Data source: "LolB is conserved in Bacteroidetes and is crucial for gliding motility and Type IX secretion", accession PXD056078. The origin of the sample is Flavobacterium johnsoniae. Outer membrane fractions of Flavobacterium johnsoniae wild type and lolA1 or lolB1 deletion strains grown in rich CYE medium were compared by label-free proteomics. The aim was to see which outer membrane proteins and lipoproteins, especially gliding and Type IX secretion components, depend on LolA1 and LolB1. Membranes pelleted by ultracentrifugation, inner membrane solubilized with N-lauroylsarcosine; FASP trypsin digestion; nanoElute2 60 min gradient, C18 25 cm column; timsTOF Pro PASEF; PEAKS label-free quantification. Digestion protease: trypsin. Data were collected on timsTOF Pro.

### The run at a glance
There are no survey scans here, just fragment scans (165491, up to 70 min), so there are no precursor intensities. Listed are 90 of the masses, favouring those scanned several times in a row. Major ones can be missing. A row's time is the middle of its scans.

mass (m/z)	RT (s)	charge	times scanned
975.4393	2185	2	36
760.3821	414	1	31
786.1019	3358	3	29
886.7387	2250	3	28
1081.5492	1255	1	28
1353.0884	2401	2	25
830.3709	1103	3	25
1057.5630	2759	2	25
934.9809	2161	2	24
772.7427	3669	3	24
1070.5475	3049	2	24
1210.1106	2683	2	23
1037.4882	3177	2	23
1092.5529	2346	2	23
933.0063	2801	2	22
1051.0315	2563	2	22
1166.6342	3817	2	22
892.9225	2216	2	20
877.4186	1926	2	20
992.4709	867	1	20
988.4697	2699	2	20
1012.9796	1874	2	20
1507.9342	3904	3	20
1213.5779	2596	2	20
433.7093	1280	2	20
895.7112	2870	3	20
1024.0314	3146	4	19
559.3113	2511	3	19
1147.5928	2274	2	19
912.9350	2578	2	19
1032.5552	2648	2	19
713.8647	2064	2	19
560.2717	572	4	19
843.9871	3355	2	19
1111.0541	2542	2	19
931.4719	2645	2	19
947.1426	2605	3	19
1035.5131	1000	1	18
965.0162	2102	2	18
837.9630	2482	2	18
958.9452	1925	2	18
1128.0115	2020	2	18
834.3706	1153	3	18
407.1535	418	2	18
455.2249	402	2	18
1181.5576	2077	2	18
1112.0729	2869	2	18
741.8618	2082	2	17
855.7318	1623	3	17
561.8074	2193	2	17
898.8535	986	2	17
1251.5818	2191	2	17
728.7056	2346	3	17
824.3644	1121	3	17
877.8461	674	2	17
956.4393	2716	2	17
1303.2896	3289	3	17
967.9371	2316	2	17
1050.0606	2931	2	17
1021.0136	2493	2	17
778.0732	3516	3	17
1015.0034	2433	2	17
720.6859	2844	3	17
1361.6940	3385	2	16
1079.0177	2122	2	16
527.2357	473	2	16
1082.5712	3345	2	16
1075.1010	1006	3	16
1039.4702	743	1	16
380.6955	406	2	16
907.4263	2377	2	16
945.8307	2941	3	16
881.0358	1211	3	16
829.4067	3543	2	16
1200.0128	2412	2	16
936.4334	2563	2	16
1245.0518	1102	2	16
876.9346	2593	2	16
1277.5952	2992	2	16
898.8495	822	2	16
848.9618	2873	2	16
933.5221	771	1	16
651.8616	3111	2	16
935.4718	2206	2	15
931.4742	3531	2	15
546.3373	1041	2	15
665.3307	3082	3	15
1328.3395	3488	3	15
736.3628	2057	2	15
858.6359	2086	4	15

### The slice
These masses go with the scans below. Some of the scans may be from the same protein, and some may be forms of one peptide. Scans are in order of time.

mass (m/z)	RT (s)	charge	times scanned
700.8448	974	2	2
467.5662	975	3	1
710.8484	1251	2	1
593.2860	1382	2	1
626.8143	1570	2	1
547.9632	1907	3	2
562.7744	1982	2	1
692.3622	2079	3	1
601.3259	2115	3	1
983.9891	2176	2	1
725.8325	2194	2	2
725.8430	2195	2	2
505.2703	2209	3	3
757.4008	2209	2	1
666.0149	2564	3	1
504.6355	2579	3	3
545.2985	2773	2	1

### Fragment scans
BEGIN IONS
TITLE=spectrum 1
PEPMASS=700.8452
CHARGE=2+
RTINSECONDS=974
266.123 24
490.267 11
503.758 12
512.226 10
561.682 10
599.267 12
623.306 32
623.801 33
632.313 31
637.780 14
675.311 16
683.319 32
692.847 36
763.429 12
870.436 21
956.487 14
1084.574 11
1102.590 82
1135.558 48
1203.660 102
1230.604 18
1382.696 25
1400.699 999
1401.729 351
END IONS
Fragment assignments: y7 (870.44) | y10 (1135.56) | y11++ (632.31) | b2 (266.12) | y11-H2O++ (623.31) | y11-NH3++ (623.80)
First choice: HQGAHYFTVGQR
Certainty: 90%
Other possibilities: none found

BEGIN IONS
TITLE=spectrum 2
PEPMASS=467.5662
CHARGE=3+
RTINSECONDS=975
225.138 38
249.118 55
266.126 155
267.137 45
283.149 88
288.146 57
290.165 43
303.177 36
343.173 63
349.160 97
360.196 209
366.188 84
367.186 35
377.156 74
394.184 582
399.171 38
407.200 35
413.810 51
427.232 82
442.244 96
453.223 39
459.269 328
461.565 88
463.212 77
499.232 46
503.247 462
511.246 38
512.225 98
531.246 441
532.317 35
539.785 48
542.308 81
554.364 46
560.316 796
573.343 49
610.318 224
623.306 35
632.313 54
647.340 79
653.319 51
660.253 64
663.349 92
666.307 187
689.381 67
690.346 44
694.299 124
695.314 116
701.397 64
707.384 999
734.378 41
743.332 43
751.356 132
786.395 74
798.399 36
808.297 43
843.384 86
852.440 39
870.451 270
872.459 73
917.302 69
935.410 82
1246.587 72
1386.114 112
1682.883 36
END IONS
The same neutral mass as scan 1, at another charge and at about the same time. Shared peaks include that scan's b2, y7 and y11++.
Fragment assignments: y2 (303.18) | y3 (360.20) | y4 (459.27) | y5 (560.32) | y6 (707.38) | y7 (870.45) | y9++ (539.79) | y11++ (632.31) | b2 (266.13) | b4 (394.18) | b5 (531.25) | b6 (694.30) | y3-NH3 (343.17) | y4-NH3 (442.24) | y5-H2O (542.31) | y6-H2O (689.38) | y6-NH3 (690.35) | y7-H2O (852.44) | y11-NH3 (1246.59) | y11-H2O++ (623.31) | b4-NH3 (377.16) | a4 (366.19) | a5 (503.25) | a6 (666.31) | precursor-H2O+++ (461.57)
First choice: HQGAHYFTVGQR
Certainty: 99%
Other possibilities: none found

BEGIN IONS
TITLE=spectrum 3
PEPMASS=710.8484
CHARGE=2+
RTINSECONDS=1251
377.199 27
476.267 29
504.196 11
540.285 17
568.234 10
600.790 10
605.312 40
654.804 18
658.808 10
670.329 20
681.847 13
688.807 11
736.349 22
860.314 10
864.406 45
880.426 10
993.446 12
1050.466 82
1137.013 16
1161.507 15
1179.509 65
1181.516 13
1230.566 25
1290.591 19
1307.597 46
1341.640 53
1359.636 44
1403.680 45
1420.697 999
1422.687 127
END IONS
Fragment assignments: y3 (377.20) | y4 (476.27) | y5 (605.31) | y6 (736.35) | y7 (864.41) | y8 (993.45) | y9 (1050.47) | y10 (1179.51) | y11 (1307.60) | y10-H2O (1161.51) | y11-NH3 (1290.59) | precursor (1420.70)
First choice: LKEGEQMEVMAR
Certainty: 99%
Other possibilities: none found

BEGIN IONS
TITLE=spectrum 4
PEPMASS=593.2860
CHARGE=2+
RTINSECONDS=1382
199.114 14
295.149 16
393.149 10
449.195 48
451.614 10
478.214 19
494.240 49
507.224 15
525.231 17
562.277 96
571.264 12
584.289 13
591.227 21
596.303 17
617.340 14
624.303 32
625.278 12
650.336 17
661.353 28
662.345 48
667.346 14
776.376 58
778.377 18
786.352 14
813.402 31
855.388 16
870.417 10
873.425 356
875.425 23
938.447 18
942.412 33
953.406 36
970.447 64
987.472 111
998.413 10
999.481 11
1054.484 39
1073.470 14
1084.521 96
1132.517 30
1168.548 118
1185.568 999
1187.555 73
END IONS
Fragment assignments: y3 (449.20) | y4 (562.28) | y5 (661.35) | y6 (776.38) | y7 (873.43) | y8 (987.47) | y8++ (494.24) | y9 (1084.52) | b5 (525.23) | b6 (624.30) | y8-NH3 (970.45) | b5-H2O (507.22) | a6 (596.30) | precursor-H2O++ (584.29) | precursor (1185.57)
First choice: TPNPDVLC[+57.0215]NR
Certainty: 99%
Other possibilities: none found

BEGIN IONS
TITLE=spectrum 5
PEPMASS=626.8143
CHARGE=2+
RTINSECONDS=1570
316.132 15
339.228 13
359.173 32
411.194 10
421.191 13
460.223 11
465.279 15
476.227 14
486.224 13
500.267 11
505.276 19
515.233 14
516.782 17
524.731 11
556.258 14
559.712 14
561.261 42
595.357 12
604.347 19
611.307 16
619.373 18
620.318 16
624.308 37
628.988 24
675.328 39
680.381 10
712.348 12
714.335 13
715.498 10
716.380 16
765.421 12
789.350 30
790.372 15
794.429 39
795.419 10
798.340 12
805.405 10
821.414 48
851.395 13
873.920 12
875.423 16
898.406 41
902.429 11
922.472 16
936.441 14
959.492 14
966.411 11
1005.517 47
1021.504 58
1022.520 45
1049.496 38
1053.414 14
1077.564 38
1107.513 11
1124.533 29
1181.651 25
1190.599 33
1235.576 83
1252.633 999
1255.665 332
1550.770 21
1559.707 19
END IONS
Fragment assignments: y5 (624.31) | y7 (794.43) | y8 (922.47) | y10 (1124.53) | b7 (789.35) | b8 (936.44) | b9 (1049.50) | y10-NH3 (1107.51) | b6-H2O (611.31) | a9 (1021.50) | precursor (1252.63)
First choice: KDSQGLC[+57.0215]FIGK
Certainty: 90%
Other possibilities: none found

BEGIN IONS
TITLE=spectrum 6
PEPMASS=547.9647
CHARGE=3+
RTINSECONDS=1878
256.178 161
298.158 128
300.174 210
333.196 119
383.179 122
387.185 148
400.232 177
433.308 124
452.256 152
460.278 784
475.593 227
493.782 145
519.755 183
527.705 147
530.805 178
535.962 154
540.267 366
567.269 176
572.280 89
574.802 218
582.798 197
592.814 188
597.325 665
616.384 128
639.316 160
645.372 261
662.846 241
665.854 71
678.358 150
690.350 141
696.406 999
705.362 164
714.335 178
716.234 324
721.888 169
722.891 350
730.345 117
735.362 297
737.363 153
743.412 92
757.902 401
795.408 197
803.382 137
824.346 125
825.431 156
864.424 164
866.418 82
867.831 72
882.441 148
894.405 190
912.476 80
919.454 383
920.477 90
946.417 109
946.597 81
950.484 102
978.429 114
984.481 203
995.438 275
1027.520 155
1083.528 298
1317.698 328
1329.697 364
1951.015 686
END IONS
Fragment assignments: y4 (597.33) | y5 (696.41) | y6 (825.43) | y7 (912.48) | y9 (1083.53) | y12++ (721.89) | b6 (616.38) | y2-H2O (256.18) | y10-H2O++ (582.80) | b8-H2O++ (400.23)
First choice: KALFVGNSEVHWVR
Certainty: 99%
Other possibilities: none found

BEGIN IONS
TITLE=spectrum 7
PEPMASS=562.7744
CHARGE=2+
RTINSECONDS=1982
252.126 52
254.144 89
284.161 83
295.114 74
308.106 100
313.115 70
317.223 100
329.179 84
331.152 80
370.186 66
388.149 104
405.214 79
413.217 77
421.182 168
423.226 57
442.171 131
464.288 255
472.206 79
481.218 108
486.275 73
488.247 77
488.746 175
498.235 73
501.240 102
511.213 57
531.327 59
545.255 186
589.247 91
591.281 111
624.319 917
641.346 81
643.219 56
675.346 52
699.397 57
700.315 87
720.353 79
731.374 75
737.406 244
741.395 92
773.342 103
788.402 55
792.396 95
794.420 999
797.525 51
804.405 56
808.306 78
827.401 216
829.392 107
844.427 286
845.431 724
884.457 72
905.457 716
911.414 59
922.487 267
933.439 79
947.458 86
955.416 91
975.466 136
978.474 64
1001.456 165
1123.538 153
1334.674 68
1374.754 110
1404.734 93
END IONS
Relative to scan 5, this peptide measures about 128.08 Da lighter. Recurring here: that scan's y5, y7 and y8.
Fragment assignments: y3 (317.22) | y4 (464.29) | y5 (624.32) | y6 (737.41) | y7 (794.42) | y8 (922.49) | b4 (388.15) | b5 (501.24) | y8-NH3 (905.46) | b3-H2O (313.12)
First choice: DSQGLC[+57.0215]FIGK
Certainty: 99%
Other possibilities: none found

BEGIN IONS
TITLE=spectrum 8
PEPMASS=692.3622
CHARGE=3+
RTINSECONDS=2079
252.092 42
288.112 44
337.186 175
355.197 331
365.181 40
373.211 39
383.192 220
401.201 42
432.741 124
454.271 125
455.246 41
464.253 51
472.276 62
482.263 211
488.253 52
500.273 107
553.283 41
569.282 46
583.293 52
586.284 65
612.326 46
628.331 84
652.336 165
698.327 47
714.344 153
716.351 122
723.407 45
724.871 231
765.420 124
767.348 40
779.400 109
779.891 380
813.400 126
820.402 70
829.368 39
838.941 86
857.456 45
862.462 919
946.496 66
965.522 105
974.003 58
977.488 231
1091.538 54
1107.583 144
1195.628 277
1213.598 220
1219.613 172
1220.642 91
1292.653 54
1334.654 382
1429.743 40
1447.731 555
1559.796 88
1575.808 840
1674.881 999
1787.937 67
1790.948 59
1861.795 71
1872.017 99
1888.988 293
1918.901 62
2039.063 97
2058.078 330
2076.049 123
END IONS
Fragment assignments: y5 (652.34) | y6 (765.42) | y7 (862.46) | y8 (977.49) | y9 (1091.54) | y10 (1219.61) | y11 (1334.65) | y12 (1447.73) | y13 (1575.81) | y14 (1674.88) | y15 (1787.94) | y16 (1888.99) | b4 (401.20) | b5 (500.27) | b6 (628.33) | b11 (1213.60) | y12-H2O (1429.74) | y13-H2O++ (779.40) | y13-NH3++ (779.89) | b4-H2O (383.19) | b5-H2O (482.26) | b7-H2O (723.41) | b12-H2O (1292.65) | a5 (472.28)
First choice: EGTIVQIDKNDPIYNVEK
Certainty: 99%
Other possibilities: none found

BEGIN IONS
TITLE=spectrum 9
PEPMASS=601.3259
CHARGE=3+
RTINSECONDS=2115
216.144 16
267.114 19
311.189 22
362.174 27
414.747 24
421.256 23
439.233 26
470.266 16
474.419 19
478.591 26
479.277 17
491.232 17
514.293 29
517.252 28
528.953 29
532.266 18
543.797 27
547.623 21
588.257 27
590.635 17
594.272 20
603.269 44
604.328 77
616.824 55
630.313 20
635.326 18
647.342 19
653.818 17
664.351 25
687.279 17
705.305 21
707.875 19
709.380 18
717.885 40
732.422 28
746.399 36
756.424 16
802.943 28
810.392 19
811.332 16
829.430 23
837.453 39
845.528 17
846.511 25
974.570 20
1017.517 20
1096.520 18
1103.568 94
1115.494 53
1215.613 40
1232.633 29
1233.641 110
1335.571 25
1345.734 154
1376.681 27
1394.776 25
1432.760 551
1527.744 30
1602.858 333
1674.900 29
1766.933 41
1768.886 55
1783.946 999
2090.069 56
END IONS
Fragment assignments: y5 (604.33) | y6 (732.42) | y8 (974.57) | y10 (1232.63) | y10++ (616.82) | y11 (1345.73) | y12 (1432.76) | y14 (1602.86) | y15++ (837.45) | y7-NH3++ (414.75) | y9-NH3++ (543.80) | y10-NH3 (1215.61) | y11-H2O++ (664.35) | y12-H2O++ (707.88) | b5-H2O (439.23) | b8-H2O (810.39)
First choice: QAGLSLEEELKIESQK
Certainty: 99%
Other possibilities: none found

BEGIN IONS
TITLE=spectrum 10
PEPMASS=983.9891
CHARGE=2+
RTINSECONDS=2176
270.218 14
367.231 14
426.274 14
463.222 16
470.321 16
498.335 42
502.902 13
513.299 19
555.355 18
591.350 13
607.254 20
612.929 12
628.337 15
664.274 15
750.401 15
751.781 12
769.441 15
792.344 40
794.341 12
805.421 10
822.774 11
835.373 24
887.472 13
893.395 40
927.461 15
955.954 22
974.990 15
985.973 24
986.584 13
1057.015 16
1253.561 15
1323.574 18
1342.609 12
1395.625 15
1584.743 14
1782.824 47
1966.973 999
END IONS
Fragment assignments: y6 (792.34) | y7 (893.40) | y15++ (835.37) | y16 (1782.82) | y17++ (927.46) | b5 (498.34) | b6 (555.36) | y11-H2O (1323.57) | y12-NH3 (1395.63) | b4-H2O (367.23) | a3 (270.22) | precursor-H2O++ (974.99) | precursor (1966.97)
First choice: IALSLGADYVATGHYC[+57.0215]QK
Certainty: 90%
Other possibilities: none found

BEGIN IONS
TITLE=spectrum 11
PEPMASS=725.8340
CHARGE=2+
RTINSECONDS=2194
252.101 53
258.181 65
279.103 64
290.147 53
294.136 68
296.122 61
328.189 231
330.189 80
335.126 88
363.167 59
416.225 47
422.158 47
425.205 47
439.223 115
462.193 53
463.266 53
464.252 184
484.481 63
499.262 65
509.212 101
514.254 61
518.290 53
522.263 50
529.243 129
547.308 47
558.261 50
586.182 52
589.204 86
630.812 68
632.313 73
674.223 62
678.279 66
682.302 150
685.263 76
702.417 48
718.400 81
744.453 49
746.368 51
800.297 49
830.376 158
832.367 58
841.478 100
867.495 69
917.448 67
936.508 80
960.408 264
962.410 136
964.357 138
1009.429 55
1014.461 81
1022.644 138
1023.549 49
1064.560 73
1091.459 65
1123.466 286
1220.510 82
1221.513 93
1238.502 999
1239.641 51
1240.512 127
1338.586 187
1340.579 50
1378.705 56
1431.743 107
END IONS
Fragment assignments: y3 (439.22) | y5 (682.30) | y7 (960.41) | y8 (1123.47) | y9 (1238.50) | b3 (328.19) | y9-H2O (1220.51) | internal EYE (422.16) | y9-H2O iso1 (1221.51)
First choice: IVDYMFNEYEK
Certainty: 99%
Other possibilities: none found

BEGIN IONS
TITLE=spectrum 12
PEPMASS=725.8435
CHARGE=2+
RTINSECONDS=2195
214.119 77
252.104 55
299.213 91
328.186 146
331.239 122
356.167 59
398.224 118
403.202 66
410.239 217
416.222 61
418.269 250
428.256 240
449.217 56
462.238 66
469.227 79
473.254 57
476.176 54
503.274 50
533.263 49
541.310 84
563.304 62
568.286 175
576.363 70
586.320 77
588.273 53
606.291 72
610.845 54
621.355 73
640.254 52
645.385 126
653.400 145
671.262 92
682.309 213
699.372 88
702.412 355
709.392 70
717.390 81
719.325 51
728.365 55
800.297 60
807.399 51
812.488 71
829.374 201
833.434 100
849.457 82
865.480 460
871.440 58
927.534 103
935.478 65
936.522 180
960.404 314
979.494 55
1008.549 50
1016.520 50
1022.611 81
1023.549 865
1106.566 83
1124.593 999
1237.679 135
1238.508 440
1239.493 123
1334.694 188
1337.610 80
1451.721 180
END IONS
The same precursor as scan 11 and at about the same time. Shared peaks include that scan's b3, y5, y7 and y9.
Fragment assignments: y5 (682.31) | y6 (829.37) | y7 (960.40) | y9 (1238.51) | b3 (328.19)
First choice: IVDYMFNEYEK
Certainty: 90%
Other possibilities: none found
Likely also present: VNITSAYGNISLAK/2 at m/z 725.90, with b2 (214.12) | y4 (418.27) | b6 (586.32) | y7 (702.41) | y8 (865.48) | y9 (936.52) | y10 (1023.55) | y11 (1124.59) | y12 (1237.68)

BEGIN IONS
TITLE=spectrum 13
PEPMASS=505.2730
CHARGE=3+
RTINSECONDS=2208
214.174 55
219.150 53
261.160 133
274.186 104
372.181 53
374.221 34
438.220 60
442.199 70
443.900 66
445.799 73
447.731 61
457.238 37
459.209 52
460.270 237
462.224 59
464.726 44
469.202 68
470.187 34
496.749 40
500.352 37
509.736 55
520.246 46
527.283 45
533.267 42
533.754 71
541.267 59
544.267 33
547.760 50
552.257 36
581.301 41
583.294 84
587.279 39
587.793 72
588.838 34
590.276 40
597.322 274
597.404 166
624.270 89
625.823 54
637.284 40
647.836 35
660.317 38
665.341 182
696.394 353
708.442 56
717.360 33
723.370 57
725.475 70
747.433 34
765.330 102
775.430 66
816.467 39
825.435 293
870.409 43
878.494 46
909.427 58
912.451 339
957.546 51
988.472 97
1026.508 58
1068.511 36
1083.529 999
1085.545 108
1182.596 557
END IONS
Against scan 6, the neutral mass is about 128.08 Da lighter. Recurring here: scan 6's y4, y5, y6 and y9.
Fragment assignments: y2 (274.19) | y3 (460.27) | y4 (597.32) | y5 (696.39) | y6 (825.44) | y8 (1026.51) | y9 (1083.53) | y10 (1182.60) | y11++ (665.34) | y7-H2O++ (447.73) | y9-H2O++ (533.27) | y9-NH3++ (533.75) | y10-NH3++ (583.29) | internal LF (261.16) | internal EVHW (552.26)
First choice: ALFVGNSEVHWVR
Certainty: 99%
Other possibilities: none found

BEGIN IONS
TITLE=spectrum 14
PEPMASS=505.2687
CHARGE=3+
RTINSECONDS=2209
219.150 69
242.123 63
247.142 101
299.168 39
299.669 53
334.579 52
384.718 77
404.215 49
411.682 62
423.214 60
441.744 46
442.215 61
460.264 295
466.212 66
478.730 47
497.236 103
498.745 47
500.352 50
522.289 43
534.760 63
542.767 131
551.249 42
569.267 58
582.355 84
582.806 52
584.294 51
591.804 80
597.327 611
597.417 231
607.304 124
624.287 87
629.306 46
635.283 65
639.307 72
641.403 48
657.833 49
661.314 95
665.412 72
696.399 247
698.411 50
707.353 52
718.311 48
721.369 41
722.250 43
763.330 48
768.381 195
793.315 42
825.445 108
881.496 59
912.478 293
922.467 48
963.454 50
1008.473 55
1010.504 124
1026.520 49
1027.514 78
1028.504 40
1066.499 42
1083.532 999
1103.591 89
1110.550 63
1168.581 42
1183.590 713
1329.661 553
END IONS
The same precursor as scan 13 and at about the same time. Shared peaks include scan 13's y3, y4, y5, y6, y8 and y9.
Fragment assignments: y3 (460.26) | y4 (597.33) | y4++ (299.17) | y5 (696.40) | y6 (825.45) | y7 (912.48) | y8 (1026.52) | y9 (1083.53) | y10++ (591.80) | y11 (1329.66) | y6-H2O++ (404.22) | y9-NH3 (1066.50) | y10-H2O++ (582.81) | internal VHW (423.21)
First choice: ALFVGNSEVHWVR
Certainty: 99%
Other possibilities: none found

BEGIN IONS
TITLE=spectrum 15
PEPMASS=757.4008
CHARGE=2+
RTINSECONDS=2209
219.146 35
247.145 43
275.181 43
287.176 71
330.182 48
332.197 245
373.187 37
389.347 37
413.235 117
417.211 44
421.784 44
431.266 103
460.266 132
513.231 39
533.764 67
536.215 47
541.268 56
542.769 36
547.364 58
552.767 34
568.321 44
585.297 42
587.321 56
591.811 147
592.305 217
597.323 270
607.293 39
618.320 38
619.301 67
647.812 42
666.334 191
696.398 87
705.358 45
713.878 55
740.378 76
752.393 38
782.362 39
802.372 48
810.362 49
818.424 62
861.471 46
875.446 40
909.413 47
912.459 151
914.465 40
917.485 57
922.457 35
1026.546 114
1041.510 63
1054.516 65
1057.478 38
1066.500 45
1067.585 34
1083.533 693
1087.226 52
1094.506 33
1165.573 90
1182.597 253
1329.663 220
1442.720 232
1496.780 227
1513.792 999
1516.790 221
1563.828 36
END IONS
The same neutral mass as scan 14, at another charge and at about the same time. Shared peaks include that scan's y3, y4, y5, y7, y9, y10++ and y11.
Fragment assignments: y3 (460.27) | y4 (597.32) | y5 (696.40) | y7 (912.46) | y9 (1083.53) | y10 (1182.60) | y10++ (591.81) | y11 (1329.66) | b3 (332.20) | b4 (431.27) | b9 (917.49) | b10 (1054.52) | y9-NH3 (1066.50) | y9-NH3++ (533.76) | y10-NH3 (1165.57) | b6-NH3 (585.30) | precursor (1513.79)
First choice: ALFVGNSEVHWVR
Certainty: 99%
Other possibilities: none found

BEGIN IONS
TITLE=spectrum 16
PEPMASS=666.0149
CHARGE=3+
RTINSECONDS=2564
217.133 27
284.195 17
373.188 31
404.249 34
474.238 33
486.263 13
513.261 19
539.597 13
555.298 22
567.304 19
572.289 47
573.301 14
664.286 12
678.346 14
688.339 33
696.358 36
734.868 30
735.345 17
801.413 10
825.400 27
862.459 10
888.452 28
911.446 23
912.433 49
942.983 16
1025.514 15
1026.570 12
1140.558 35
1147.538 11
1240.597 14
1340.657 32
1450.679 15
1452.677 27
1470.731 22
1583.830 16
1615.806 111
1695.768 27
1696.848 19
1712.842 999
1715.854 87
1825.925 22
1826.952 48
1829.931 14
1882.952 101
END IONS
Fragment assignments: y3 (404.25) | y5 (696.36) | y6 (825.40) | y7 (912.43) | y8 (1025.51) | y8++ (513.26) | y9 (1140.56) | y11 (1340.66) | y12++ (734.87) | y13 (1615.81) | y14 (1712.84) | y15 (1825.93) | y16 (1882.95) | b3 (284.20) | y5-H2O (678.35) | internal PFQ (373.19) | internal PFQT (474.24) | internal PFQTV (573.30)
First choice: LGIPFQTVDLSEEYKEK
Certainty: 99%
Other possibilities: none found

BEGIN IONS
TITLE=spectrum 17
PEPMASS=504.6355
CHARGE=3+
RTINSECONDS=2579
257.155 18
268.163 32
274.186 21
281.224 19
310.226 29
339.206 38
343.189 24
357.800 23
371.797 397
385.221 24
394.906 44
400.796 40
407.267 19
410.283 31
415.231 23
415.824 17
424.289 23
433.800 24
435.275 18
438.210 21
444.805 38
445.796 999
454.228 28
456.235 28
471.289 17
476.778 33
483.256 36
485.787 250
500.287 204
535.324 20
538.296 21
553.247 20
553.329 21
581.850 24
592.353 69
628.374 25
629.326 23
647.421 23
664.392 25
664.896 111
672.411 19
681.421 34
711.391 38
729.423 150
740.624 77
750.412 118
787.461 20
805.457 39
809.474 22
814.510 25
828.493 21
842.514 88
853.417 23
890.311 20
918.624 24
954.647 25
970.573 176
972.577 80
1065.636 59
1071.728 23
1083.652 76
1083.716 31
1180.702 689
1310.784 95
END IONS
Fragment assignments: y2 (274.19) | y4 (500.29) | y5 (628.37) | y6 (729.42) | y7 (842.51) | y9 (970.57) | y9++ (485.79) | y10 (1083.65) | y11 (1180.70) | y12++ (664.39) | y3-H2O (385.22) | y4-NH3 (483.26) | y9-H2O++ (476.78) | y10-H2O (1065.64) | y11-H2O++ (581.85) | internal PIG (268.16) | internal FPIG (415.23)
First choice: ALFPIGALTKPEVR
Certainty: 99%
Other possibilities: none found

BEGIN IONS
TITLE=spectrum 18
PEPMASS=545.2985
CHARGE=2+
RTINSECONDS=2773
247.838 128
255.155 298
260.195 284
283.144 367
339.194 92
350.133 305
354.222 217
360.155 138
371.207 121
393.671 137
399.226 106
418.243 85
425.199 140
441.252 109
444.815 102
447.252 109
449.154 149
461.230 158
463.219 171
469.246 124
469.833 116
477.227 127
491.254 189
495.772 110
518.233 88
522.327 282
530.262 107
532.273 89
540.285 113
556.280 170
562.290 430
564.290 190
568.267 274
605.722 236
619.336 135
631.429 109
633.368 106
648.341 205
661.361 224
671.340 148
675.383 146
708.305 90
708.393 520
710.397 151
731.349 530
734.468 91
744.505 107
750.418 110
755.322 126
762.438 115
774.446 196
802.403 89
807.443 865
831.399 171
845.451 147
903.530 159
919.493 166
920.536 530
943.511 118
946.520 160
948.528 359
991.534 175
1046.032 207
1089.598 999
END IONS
Fragment assignments: no ion series assigned
First choice: unknown

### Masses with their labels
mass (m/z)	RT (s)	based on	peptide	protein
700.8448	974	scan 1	HQGAHYFTVGQR	mnmA
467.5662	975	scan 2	HQGAHYFTVGQR	mnmA
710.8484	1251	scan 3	LKEGEQMEVMAR	mnmA
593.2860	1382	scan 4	TPNPDVLC[+57.0215]NR	mnmA
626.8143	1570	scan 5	KDSQGLC[+57.0215]FIGK	mnmA
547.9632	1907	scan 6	KALFVGNSEVHWVR	mnmA
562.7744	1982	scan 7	DSQGLC[+57.0215]FIGK	mnmA
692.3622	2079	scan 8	EGTIVQIDKNDPIYNVEK	mnmA
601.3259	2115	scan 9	QAGLSLEEELKIESQK	mnmA
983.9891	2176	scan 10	IALSLGADYVATGHYC[+57.0215]QK	mnmA
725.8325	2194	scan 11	IVDYMFNEYEK	mnmA
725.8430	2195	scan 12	IVDYMFNEYEK	mnmA
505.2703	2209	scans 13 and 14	ALFVGNSEVHWVR	mnmA
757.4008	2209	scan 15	ALFVGNSEVHWVR	mnmA
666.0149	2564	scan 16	LGIPFQTVDLSEEYKEK	mnmA
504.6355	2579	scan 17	ALFPIGALTKPEVR	mnmA
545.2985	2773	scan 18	unassigned	-

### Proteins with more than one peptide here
- Scans 1, 2, 3, 4, 5, 6, 7, 8, 9, 10, 11, 12, 13, 14, 15, 16 and 17: 13 peptides of tRNA-specific 2-thiouridylase MnmA (mnmA, A5FHA9). These scans cover residues 63-90, 93-102, 112-129, 167-180, 194-204, 219-252, 266-277, 315-328 and 333-344 of its 395 residues.